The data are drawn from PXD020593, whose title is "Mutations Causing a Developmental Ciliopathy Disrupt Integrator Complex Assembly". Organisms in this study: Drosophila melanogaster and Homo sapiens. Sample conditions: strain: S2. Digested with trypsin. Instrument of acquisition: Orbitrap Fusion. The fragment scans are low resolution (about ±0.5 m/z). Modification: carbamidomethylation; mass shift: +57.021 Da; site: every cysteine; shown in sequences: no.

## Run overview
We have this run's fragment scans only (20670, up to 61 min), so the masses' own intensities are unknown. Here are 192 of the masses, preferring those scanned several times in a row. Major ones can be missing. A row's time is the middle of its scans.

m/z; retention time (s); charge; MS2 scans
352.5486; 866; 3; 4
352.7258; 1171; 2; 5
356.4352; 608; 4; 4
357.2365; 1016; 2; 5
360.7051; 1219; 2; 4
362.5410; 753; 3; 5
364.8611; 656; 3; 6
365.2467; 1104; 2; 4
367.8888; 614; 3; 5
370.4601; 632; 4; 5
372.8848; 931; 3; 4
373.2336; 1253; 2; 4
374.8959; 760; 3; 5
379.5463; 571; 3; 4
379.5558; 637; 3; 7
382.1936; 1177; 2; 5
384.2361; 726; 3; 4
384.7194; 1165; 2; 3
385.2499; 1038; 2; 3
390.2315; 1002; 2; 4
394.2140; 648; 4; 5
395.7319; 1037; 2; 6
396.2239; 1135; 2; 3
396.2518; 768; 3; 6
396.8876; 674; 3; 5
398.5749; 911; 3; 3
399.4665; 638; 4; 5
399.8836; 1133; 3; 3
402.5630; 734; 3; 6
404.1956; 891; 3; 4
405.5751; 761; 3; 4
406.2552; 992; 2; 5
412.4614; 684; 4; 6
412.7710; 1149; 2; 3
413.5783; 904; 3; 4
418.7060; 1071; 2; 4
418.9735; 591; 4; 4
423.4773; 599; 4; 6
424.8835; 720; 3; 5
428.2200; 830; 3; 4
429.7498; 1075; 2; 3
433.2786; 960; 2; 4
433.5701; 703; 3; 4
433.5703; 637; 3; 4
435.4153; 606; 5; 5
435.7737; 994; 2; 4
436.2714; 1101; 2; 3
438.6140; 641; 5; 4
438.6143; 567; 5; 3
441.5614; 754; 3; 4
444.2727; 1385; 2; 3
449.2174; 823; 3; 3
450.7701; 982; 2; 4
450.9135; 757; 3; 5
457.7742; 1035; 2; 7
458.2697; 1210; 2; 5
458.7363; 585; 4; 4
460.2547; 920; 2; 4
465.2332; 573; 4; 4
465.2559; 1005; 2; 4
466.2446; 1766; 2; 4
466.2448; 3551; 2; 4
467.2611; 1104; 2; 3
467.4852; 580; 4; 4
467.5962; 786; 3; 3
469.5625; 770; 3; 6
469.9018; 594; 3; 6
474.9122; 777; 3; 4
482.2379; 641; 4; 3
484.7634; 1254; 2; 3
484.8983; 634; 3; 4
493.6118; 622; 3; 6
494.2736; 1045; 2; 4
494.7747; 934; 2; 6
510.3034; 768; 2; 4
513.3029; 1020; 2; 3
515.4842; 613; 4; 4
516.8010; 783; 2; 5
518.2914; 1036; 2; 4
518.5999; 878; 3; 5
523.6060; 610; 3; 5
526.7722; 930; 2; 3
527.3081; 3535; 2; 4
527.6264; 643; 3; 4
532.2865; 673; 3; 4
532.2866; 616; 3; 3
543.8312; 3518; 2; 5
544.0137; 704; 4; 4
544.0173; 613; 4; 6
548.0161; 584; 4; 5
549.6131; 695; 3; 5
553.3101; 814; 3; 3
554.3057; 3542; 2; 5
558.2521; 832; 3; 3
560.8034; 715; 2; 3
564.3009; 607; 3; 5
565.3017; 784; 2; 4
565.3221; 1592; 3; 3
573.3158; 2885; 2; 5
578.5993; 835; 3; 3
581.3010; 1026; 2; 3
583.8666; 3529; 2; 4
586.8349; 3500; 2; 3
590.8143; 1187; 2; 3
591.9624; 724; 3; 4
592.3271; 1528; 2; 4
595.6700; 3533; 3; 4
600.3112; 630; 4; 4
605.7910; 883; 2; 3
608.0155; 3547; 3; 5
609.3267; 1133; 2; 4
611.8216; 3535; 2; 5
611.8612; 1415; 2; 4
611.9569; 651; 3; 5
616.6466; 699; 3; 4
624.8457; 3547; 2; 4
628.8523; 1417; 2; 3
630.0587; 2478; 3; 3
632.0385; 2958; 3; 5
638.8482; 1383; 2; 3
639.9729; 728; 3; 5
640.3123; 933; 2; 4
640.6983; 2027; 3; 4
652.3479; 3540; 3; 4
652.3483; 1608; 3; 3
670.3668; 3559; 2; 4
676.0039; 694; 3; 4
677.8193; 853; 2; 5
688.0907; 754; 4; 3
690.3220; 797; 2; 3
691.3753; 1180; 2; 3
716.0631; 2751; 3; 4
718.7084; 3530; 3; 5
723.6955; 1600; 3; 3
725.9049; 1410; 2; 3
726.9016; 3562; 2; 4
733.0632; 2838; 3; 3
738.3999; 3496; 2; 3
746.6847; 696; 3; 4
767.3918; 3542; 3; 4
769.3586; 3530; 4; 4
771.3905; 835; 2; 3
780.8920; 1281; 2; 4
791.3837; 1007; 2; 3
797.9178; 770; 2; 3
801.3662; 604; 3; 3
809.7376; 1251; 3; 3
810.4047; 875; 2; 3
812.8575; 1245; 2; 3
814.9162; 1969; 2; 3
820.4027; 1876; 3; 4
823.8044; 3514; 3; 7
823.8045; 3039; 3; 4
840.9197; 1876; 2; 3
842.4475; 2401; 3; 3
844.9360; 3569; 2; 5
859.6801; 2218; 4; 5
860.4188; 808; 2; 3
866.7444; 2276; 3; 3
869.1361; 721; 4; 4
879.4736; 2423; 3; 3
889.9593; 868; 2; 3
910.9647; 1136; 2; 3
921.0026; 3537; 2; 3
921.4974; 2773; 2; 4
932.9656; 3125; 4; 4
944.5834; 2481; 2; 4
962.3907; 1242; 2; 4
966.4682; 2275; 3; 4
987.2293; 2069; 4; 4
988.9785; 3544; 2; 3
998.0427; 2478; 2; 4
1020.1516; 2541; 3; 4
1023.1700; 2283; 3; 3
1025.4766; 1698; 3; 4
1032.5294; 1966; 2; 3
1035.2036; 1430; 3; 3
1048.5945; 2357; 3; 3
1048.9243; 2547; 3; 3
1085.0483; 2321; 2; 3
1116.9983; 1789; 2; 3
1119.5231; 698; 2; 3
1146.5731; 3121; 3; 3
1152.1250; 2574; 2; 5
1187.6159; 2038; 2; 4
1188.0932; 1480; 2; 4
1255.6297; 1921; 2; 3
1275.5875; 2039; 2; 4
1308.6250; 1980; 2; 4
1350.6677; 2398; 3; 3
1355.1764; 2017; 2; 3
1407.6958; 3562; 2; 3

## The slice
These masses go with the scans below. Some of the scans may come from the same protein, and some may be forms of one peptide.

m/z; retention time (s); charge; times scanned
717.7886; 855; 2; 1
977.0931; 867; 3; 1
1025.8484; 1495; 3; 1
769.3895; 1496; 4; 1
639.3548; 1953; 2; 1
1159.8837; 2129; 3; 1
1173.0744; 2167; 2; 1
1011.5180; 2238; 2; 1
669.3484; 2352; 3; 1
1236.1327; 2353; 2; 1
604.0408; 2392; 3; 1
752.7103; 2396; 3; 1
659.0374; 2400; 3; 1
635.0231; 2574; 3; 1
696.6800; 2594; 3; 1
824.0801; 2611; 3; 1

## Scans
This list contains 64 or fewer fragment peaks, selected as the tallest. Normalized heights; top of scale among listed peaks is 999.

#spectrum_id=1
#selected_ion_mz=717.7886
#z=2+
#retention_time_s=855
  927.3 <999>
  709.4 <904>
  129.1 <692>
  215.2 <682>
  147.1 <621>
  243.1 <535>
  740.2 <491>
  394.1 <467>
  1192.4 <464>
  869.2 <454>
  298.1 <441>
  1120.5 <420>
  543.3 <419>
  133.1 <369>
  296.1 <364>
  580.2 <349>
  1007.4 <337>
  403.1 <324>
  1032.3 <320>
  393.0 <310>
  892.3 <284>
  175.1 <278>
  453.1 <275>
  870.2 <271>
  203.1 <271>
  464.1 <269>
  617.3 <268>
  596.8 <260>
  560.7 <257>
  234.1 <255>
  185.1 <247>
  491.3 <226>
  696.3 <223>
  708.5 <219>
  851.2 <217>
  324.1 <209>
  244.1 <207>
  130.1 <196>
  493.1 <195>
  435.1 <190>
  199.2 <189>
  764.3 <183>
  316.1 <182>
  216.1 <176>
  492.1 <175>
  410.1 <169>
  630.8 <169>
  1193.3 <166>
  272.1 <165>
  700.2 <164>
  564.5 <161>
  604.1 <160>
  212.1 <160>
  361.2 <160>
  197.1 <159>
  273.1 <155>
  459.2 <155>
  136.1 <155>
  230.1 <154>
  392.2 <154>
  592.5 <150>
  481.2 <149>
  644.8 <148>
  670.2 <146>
Fragment assignments:
- y1, 147.1
- y2, 234.1
- y3, 394.1
- y4, 493.1
- y5, 580.2
- y6, 740.2
- y7, 869.2
- y7(2+), 435.1
- y8, 1032.3
- y9, 1192.4
- y9(2+), 596.8
- b2, 243.1
- b3, 403.1
- y1-H2O, 129.1
- y7-H2O, 851.2
- a2, 215.2
- Imm-Y, 136.1
- y7 13C, 870.2
- y9 13C, 1193.3
Top hit: LECYECSVCSK
Posterior probability: 99%

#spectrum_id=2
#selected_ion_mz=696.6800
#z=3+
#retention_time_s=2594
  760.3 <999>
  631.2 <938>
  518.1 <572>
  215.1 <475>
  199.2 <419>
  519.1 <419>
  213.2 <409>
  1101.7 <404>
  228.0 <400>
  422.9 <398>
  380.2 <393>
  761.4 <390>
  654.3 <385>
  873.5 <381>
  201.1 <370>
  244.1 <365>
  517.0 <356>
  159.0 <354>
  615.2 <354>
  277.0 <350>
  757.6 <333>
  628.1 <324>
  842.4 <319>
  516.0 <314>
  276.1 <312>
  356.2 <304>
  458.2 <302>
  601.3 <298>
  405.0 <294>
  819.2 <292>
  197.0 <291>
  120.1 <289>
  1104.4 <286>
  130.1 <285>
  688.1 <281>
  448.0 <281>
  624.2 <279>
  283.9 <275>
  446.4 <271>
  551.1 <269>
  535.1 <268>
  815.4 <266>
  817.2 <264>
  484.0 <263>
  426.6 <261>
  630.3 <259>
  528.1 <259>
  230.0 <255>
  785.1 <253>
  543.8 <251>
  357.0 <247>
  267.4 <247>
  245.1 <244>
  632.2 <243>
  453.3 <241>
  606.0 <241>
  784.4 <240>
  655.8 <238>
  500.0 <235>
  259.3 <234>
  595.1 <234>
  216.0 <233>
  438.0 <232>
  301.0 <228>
Fragment assignments:
- y2, 276.1
- y3, 405.0
- y4, 518.1
- y5, 631.2
- y6, 760.3
- y7, 873.5
- y9, 1101.7
- y9(2+), 551.1
- y10(2+), 615.2
- b2, 230.0
- b14(2+), 842.4
- b11-H2O(2+), 655.8
- Imm-W, 159.0
- y5 13C, 632.2
- y6 13C, 761.4
Top hit: DNLNESWQDLLELIETR
Posterior probability: 99%

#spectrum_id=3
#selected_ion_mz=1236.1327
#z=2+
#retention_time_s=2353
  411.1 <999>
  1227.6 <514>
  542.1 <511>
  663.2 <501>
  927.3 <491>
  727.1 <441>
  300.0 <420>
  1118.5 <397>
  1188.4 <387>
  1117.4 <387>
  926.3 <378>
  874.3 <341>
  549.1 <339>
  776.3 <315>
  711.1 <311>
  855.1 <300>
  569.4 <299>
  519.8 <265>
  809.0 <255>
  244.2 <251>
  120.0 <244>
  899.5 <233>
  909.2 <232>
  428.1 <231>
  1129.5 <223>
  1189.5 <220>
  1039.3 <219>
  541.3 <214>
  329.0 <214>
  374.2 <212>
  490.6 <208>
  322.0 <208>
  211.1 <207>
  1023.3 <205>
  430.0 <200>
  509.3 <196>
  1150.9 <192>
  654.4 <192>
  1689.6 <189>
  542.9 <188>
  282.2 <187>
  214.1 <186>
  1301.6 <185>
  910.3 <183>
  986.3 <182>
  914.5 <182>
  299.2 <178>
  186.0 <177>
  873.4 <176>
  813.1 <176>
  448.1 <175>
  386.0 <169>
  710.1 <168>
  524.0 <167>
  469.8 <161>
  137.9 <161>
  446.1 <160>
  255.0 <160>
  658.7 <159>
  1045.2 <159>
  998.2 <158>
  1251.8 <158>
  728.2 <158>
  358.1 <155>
Fragment assignments:
- y2, 322.0
- y4, 549.1
- y5, 663.2
- y6, 776.3
- y9, 1117.4
- y10, 1188.4
- y11, 1301.6
- b2, 186.0
- b4, 300.0
- b5, 428.1
- y8-NH3, 986.3
- b5-NH3, 411.1
- b6-NH3, 542.1
- b8-NH3, 727.1
- b10-NH3, 926.3
- b11-NH3, 1039.3
- Imm-F, 120.0
- b6-NH3 13C, 542.9
- b8-NH3 13C, 728.2
- y10 13C, 1189.5
Top hit: QGGGQMNAQAINLANNLLNNLFR
Posterior probability: 99%

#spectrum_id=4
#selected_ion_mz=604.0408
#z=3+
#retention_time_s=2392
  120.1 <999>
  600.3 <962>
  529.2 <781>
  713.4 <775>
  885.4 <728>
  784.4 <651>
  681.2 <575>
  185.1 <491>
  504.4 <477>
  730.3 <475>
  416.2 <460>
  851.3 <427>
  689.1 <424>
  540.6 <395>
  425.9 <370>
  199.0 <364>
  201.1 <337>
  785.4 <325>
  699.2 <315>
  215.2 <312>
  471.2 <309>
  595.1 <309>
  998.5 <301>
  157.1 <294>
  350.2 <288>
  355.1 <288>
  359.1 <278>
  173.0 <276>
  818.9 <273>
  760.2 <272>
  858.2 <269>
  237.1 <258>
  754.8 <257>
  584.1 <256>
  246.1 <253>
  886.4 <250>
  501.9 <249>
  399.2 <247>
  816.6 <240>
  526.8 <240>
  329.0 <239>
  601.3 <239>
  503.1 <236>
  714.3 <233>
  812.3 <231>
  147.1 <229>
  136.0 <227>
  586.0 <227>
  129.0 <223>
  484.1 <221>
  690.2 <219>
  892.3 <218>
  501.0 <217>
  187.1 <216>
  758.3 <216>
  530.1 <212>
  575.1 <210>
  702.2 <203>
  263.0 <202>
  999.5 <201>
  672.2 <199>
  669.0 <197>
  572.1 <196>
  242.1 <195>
Fragment assignments:
- y1, 147.1
- y2, 246.1
- y3, 359.1
- y4, 416.2
- y5, 529.2
- y6, 600.3
- y7, 713.4
- y8, 784.4
- y9, 885.4
- y10, 998.5
- b4, 355.1
- b5, 484.1
- b7, 699.2
- b8, 812.3
- y1-H2O, 129.0
- b7-H2O, 681.2
- y5 13C, 530.1
- y6 13C, 601.3
- y7 13C, 714.3
- y8 13C, 785.4
- y9 13C, 886.4
- y10 13C, 999.5
Top hit: IGIAEQSLLTALAIGLVK
Posterior probability: 99%

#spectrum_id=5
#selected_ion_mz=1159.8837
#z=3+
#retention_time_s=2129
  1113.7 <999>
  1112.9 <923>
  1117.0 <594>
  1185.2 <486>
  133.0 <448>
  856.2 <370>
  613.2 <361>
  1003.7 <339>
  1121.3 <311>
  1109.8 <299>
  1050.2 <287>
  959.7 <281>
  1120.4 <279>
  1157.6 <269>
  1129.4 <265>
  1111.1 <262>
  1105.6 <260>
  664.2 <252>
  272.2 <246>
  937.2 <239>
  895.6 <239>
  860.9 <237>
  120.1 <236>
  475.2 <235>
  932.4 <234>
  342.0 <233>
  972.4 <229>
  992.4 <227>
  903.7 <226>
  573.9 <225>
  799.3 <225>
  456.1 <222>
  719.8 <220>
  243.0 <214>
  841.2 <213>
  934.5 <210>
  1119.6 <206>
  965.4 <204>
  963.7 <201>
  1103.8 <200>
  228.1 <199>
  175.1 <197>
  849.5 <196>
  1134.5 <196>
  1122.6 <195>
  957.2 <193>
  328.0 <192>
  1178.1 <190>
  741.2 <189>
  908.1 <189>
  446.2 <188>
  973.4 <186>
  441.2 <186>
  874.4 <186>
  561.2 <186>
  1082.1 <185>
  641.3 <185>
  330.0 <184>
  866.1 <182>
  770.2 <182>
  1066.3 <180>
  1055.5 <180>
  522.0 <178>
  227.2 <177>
Fragment assignments: none made
Top hit: unassigned

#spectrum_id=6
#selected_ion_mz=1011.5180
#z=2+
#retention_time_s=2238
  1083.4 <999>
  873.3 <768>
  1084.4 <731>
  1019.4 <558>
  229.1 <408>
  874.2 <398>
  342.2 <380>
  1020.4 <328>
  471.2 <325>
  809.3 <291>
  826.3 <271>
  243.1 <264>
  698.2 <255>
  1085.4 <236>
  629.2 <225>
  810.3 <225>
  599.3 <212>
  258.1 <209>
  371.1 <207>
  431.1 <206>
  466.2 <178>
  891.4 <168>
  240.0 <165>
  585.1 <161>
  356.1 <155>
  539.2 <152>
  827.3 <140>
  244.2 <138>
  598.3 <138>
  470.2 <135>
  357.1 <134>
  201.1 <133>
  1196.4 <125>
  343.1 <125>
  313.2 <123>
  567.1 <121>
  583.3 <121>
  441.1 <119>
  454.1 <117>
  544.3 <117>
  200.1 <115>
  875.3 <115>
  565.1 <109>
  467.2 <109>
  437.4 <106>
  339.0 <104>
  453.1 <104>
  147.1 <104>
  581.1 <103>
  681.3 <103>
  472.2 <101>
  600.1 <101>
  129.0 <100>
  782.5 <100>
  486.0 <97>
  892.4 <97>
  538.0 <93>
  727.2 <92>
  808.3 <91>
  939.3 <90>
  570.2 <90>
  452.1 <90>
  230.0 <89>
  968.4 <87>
Fragment assignments:
- y1, 147.1
- y4, 466.2
- y5, 629.2
- y7, 873.3
- y9, 1083.4
- y10, 1196.4
- b2, 229.1
- b3, 342.2
- b4, 471.2
- b5, 599.3
- b6, 698.2
- b8, 826.3
- b9, 939.3
- y1-H2O, 129.0
- y8-H2O, 968.4
- b4-H2O, 453.1
- b5-H2O, 581.1
- b6-NH3, 681.3
- b8-H2O, 808.3
- b8-NH3, 809.3
- a2, 201.1
- b4 13C, 472.2
- b5 13C, 600.1
- b8 13C, 827.3
- y7 13C, 874.2
- y9 13C, 1084.4
Top hit: DLIEQVGAIPLPFYGM(+15.99)DK
Posterior probability: 99%

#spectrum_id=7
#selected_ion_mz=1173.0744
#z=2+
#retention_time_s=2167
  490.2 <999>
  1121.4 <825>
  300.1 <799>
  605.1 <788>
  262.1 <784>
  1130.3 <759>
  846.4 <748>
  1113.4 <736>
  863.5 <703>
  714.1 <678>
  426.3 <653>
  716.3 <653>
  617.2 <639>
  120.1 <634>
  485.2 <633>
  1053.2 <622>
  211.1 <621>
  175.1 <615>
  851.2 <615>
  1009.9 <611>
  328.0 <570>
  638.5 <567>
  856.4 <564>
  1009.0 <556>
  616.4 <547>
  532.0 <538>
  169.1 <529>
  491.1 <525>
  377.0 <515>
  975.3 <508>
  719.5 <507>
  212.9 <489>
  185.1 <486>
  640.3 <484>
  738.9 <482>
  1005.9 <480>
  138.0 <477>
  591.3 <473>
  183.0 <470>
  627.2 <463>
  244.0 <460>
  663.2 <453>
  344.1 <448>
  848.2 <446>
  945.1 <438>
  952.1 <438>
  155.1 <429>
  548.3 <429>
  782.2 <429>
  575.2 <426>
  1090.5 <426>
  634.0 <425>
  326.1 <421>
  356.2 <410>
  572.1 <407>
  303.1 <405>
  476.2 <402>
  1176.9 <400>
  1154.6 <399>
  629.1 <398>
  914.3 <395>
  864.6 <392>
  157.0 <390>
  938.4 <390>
Fragment assignments:
- y1, 175.1
- y4, 490.2
- y7, 846.4
- y9, 1121.4
- y14(2+), 856.4
- b2, 185.1
- b3, 300.1
- b6-NH3, 617.2
- a2 or y1-H2O, 157.0
- Imm-F, 120.1
Top hit: ALDYGNVTENFFQQLDTTIR
Posterior probability: 90%

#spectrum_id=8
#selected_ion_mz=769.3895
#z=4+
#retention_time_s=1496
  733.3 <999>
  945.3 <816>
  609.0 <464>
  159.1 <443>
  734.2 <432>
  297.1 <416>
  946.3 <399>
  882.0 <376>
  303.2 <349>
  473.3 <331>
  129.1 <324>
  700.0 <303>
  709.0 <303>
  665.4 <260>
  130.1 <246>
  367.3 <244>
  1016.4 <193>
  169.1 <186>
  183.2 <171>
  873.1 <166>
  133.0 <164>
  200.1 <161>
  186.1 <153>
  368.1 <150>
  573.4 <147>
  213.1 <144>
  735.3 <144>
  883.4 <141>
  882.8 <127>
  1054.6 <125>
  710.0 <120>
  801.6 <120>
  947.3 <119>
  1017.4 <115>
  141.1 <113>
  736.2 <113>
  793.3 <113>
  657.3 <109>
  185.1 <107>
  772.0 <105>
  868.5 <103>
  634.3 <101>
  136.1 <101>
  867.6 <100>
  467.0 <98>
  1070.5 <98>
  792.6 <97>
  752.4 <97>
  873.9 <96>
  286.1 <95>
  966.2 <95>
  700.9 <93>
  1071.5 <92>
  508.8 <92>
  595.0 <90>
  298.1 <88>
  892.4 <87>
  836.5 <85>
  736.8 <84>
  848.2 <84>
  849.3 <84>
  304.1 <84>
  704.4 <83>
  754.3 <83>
Fragment assignments:
- y2, 303.2
- y6, 733.3
- y6(2+), 367.3
- y7, 848.2
- y8, 945.3
- y9, 1016.4
- y9(2+), 508.8
- y13(2+), 736.8
- b12(2+), 609.0
- b13(2+), 665.4
- b14(2+), 709.0
- b16(2+), 882.0
- b18(2+), 966.2
- y2-NH3, 286.1
- b14-H2O(2+), 700.0
- b14(3+) or y8(2+), 473.3
- b16-H2O(2+) or y15(2+), 873.1
- Imm-W, 159.1
- y6 13C, 734.2
- y8 13C, 946.3
- y9 13C, 1017.4
Top hit: KIPNAHTIGVNAISWCPAQAPDPAFDQR
Posterior probability: 90%

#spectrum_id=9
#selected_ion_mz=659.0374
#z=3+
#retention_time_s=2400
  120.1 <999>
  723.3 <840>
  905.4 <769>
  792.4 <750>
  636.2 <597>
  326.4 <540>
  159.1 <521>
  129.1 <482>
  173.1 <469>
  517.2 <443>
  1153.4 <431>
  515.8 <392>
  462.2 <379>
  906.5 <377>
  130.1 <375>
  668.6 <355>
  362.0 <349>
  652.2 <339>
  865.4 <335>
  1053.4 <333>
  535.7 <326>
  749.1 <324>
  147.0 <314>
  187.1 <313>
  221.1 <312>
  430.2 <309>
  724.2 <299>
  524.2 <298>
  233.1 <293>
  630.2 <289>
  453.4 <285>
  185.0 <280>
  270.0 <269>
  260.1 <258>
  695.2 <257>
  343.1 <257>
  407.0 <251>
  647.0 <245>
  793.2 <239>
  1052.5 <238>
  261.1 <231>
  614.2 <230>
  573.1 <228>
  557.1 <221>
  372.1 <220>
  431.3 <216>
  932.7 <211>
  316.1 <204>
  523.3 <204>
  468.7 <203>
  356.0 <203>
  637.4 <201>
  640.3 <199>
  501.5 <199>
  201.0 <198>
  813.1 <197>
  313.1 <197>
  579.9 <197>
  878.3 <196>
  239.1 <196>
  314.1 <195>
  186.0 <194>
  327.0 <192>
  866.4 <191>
Fragment assignments:
- y1, 147.0
- y2, 260.1
- y3(2+), 159.1
- y4, 430.2
- y5, 517.2
- y7, 792.4
- y8, 905.4
- b2, 239.1
- b5, 524.2
- b6, 652.2
- b6(2+), 327.0
- b7, 723.3
- b7(2+), 362.0
- b9(2+), 462.2
- b10(2+), 535.7
- y1-H2O, 129.1
- y8(2+) or b9-H2O(2+), 453.4
- y9 or b10-H2O, 1052.5
- Imm-F, 120.1
- b7 13C, 724.2
- y7 13C, 793.2
- y8 13C, 906.5
Top hit: HTSVVQAVTFIFQSLGIK
Posterior probability: 99%

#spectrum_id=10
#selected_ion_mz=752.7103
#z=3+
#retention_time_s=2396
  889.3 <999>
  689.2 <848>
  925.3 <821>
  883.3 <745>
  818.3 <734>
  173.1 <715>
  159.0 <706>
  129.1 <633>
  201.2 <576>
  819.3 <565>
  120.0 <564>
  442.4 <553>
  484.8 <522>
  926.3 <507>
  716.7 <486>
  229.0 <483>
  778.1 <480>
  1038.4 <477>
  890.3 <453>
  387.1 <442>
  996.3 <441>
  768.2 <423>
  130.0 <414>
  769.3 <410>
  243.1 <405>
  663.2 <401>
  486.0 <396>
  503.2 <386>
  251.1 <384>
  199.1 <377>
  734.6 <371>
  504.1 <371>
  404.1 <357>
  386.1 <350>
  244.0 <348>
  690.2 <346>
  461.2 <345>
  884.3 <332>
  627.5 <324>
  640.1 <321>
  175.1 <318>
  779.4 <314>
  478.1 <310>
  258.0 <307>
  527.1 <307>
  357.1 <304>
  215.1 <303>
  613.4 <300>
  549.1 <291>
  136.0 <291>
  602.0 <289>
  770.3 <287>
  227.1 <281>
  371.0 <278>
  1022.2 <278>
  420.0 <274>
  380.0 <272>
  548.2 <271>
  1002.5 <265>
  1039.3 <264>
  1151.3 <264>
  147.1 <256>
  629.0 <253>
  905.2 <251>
Fragment assignments:
- y1, 147.1
- y3, 404.1
- y4, 503.2
- y5, 689.2
- y6, 818.3
- y7, 889.3
- y8, 1002.5
- b2, 251.1
- b3, 380.0
- b4, 527.1
- b5, 640.1
- b7, 883.3
- b8, 996.3
- Imm-F, 120.0
- Imm-W, 159.0
- y5 13C, 690.2
- b7 13C, 884.3
- y7 13C, 890.3
Top hit: LHEFLQDLEELAEWVQEK
Posterior probability: 99%

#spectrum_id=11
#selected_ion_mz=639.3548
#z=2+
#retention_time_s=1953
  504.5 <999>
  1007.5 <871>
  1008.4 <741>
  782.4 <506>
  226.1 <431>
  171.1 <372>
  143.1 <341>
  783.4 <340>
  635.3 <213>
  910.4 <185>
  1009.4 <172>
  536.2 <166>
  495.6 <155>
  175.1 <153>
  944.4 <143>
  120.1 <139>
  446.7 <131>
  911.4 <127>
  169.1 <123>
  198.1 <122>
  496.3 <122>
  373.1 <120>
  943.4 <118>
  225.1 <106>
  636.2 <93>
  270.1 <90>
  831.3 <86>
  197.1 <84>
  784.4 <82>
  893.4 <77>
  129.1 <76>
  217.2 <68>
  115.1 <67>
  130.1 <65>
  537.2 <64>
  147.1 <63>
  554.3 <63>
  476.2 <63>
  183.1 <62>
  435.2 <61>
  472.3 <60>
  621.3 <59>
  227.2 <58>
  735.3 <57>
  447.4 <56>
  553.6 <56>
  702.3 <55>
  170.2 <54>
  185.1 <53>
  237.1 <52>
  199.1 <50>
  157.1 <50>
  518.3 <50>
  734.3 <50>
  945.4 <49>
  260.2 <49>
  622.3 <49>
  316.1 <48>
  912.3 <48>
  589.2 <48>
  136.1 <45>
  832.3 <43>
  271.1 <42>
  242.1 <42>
Fragment assignments:
- y1, 147.1
- y2, 260.2
- y4, 476.2
- y6, 702.3
- y7, 831.3
- y8, 944.4
- b4, 447.4
- y1-H2O, 129.1
- y2-H2O, 242.1
- b2-H2O, 185.1
- b3-H2O, 316.1
- a2, 175.1
- y7 13C, 832.3
- y8 13C, 945.4
Top hit: TTMIELITDLK
Posterior probability: 90%

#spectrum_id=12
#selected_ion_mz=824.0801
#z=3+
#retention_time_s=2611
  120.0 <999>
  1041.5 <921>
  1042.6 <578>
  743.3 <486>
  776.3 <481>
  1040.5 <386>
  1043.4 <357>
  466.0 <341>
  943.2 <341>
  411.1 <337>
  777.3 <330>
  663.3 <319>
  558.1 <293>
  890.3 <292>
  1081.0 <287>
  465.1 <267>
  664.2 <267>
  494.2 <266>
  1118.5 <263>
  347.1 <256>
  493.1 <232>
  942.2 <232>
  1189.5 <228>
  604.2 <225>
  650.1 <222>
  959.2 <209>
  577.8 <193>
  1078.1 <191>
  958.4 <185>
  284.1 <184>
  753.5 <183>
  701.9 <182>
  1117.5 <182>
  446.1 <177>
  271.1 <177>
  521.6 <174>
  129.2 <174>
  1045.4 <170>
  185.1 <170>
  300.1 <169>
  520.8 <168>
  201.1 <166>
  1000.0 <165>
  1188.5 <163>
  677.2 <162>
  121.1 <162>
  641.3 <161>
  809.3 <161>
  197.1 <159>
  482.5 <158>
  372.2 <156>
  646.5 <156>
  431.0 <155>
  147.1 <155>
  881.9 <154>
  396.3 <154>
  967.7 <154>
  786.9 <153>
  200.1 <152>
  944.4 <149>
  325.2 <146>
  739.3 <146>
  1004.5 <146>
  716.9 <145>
Relative to scan 3, the neutral mass is about 1.03 Da lighter. Shared peaks include that scan's y5, y6, y9 and y10.
Fragment assignments:
- y5, 663.3
- y6, 776.3
- y9, 1117.5
- y10, 1188.5
- b5, 411.1
- b6, 558.1
- b8, 743.3
- b10, 942.2
- b14(2+), 677.2
- Imm-F, 120.0
Top hit: (-17.03)-QGGGQM(+15.99)NAQAINLANNLLNNLFR
Posterior probability: 90%

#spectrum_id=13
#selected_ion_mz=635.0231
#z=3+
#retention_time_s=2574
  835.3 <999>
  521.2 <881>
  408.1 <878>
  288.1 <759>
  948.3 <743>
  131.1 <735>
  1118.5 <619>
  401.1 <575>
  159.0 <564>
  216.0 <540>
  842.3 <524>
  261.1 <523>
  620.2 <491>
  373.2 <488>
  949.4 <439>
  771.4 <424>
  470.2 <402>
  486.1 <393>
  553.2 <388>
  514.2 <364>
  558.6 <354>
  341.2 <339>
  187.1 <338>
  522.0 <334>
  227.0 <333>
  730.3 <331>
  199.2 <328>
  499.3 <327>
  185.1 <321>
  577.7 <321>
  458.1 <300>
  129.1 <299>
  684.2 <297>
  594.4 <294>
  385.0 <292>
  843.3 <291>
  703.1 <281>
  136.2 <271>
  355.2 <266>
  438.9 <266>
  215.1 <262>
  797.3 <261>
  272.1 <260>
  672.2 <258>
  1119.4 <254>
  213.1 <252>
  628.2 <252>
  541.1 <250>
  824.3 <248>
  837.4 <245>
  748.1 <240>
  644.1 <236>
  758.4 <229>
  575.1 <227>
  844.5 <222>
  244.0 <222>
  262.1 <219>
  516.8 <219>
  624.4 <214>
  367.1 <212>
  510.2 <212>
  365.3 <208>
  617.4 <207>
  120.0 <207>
Fragment assignments:
- y2, 261.1
- y3, 408.1
- y4, 521.2
- y5, 620.2
- y7, 835.3
- y8, 948.3
- y10, 1118.5
- b2, 159.0
- b3, 272.1
- b4, 373.2
- b7, 672.2
- b9, 842.3
- y1-H2O, 129.1
- y6-H2O, 730.3
- b4-H2O, 355.2
- b6-H2O, 541.1
- b9-H2O, 824.3
- a2 or y2(2+), 131.1
- a3 or y2-NH3, 244.0
- y4 13C, 522.0
- b9 13C, 843.3
- y8 13C, 949.4
- y10 13C, 1119.4
Top hit: SAITEGLIGILSQVLM(+15.99)NK
Posterior probability: 99%

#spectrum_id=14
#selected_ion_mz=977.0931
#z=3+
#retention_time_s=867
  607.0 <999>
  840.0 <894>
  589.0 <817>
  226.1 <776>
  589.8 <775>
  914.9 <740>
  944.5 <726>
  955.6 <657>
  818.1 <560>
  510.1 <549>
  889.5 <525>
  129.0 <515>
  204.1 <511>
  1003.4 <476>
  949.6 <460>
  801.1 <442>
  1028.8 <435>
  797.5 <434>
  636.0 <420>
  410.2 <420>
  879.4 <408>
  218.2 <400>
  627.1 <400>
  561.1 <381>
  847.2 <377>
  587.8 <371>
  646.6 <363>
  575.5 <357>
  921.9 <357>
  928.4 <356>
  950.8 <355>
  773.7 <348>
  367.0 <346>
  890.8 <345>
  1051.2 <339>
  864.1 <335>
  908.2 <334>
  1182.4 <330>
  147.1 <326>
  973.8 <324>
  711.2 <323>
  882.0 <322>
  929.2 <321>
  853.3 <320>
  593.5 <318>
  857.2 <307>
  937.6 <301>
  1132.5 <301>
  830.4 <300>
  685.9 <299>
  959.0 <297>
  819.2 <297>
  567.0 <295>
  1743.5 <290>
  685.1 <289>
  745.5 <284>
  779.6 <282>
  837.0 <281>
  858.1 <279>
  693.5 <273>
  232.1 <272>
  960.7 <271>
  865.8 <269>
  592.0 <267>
Fragment assignments:
- y1, 147.1
- y2, 218.2
- y8, 818.1
- y10, 1003.4
- y11, 1132.5
- y11(2+), 567.0
- y15(2+), 745.5
- y19(2+), 950.8
- b6, 627.1
- b8, 857.2
- y1-H2O, 129.0
- y7-H2O, 685.1
- y8 13C, 819.2
Top hit: QINAAEDDDGPQGEQATGEGQDSAQQAAK
Posterior probability: 90%

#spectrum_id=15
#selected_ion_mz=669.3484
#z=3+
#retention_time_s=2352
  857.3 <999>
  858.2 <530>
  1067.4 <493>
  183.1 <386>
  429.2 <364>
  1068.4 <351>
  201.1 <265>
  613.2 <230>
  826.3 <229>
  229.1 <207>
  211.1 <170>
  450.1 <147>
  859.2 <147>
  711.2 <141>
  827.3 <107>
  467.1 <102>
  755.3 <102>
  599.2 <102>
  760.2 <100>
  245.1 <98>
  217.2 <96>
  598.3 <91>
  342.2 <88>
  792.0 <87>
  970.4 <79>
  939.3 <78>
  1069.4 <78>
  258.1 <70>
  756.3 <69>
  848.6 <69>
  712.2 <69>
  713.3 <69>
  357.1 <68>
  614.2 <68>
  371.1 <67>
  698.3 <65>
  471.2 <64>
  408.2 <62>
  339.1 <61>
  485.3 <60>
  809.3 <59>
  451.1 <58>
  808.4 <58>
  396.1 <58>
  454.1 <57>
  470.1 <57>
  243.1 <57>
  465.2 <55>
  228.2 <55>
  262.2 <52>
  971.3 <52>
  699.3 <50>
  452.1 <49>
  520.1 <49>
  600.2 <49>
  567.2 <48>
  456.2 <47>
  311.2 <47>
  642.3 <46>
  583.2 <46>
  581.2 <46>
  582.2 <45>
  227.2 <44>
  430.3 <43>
Against scan 6, the neutral mass is about 16.00 Da lighter. Shared peaks include that scan's b2, b3, b4, b5, b6, b8 and b9. Moved by the same mass: scan 6's y4 to 450.1, y5 to 613.2, y7 to 857.3, y9 to 1067.4.
Fragment assignments:
- y2, 262.2
- y4, 450.1
- y5, 613.2
- y6, 760.2
- y7, 857.3
- y7(2+), 429.2
- y8, 970.4
- y9, 1067.4
- b2, 229.1
- b3, 342.2
- b4, 471.2
- b5, 599.2
- b6, 698.3
- b7, 755.3
- b8, 826.3
- b9, 939.3
- b9(2+), 470.1
- y2-NH3, 245.1
- b5-H2O, 581.2
- b8-H2O, 808.4
- b8-NH3, 809.3
- a2, 201.1
- y4 13C, 451.1
- b5 13C, 600.2
- y5 13C, 614.2
- b8 13C, 827.3
- y7 13C, 858.2
- y8 13C, 971.3
- y9 13C, 1068.4
Top hit: DLIEQVGAIPLPFYGMDK
Posterior probability: 99%

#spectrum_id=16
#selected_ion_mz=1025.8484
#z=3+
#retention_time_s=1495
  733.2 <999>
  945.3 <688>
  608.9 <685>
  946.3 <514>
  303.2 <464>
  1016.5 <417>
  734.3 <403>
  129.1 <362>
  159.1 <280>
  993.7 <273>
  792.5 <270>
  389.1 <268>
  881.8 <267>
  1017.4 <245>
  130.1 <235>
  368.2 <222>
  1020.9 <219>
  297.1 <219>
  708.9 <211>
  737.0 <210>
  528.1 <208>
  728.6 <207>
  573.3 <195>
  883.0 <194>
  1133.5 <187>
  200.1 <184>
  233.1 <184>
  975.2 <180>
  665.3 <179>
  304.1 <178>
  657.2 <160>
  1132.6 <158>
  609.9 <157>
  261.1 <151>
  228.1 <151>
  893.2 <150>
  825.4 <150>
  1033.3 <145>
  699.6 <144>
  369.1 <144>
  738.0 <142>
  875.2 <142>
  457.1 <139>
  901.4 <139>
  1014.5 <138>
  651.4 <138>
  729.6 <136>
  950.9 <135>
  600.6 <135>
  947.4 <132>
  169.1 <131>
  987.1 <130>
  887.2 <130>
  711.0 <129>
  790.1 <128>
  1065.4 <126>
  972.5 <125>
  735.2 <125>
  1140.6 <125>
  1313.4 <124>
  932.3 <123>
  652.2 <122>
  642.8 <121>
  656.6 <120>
Fragment assignments:
- y2, 303.2
- y6, 733.2
- y8, 945.3
- y9, 1016.5
- b9, 932.3
- b12(2+), 608.9
- b13(2+), 665.3
- b14(2+), 708.9
- b16(2+), 881.8
- b20(2+), 1065.4
- b10-NH3, 1014.5
- Imm-W, 159.1
- y6 13C, 734.3
- y8 13C, 946.3
- y9 13C, 1017.4
Top hit: KIPNAHTIGVNAISWCPAQAPDPAFDQR with an M+1 precursor
Posterior probability: 90%

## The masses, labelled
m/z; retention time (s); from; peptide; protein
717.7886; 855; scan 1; LECYECSVCSK; Pep
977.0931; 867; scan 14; QINAAEDDDGPQGEQATGEGQDSAQQAAK; barr
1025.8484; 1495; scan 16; KIPNAHTIGVNAISWCPAQAPDPAFDQR with an M+1 precursor; Sec13
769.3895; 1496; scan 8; KIPNAHTIGVNAISWCPAQAPDPAFDQR; Sec13
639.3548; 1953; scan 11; TTMIELITDLK; mTor
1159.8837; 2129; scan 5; no label; -
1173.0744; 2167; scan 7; ALDYGNVTENFFQQLDTTIR; barr
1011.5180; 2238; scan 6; DLIEQVGAIPLPFYGM(+15.99)DK; Clp
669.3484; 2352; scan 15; DLIEQVGAIPLPFYGMDK; Clp
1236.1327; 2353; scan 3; QGGGQMNAQAINLANNLLNNLFR; Pep
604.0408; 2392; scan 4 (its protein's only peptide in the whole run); IGIAEQSLLTALAIGLVK; DNAlig1 (rests on one peptide)
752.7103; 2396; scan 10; LHEFLQDLEELAEWVQEK; beta-Spec
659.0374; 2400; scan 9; HTSVVQAVTFIFQSLGIK; mTor
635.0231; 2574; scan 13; SAITEGLIGILSQVLM(+15.99)NK; mTor
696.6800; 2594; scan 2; DNLNESWQDLLELIETR; beta-Spec
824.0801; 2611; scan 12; (-17.03)-QGGGQM(+15.99)NAQAINLANNLLNNLFR; Pep

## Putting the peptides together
- Scans 1, 3 and 12: 2 peptides of Zinc finger protein on ecdysone puffs (Pep, P41073). These scans cover residues 76-98 and 486-496 of its 716 residues.
- Scans 2 and 10: 2 peptides of Spectrin beta chain (beta-Spec, Q00963). These scans cover residues 1277-1294 and 1782-1798 of its 2291 residues.
- Scans 7 and 14: 2 peptides of Condensin complex subunit 2 (barr, P91663). These scans cover residues 144-172 and 467-486 of its 736 residues.
- Scans 9, 11 and 13: 3 peptides of Serine/threonine-protein kinase mTor (mTor, Q9VK45). These scans cover residues 516-533, 708-718 and 942-959 of its 2470 residues.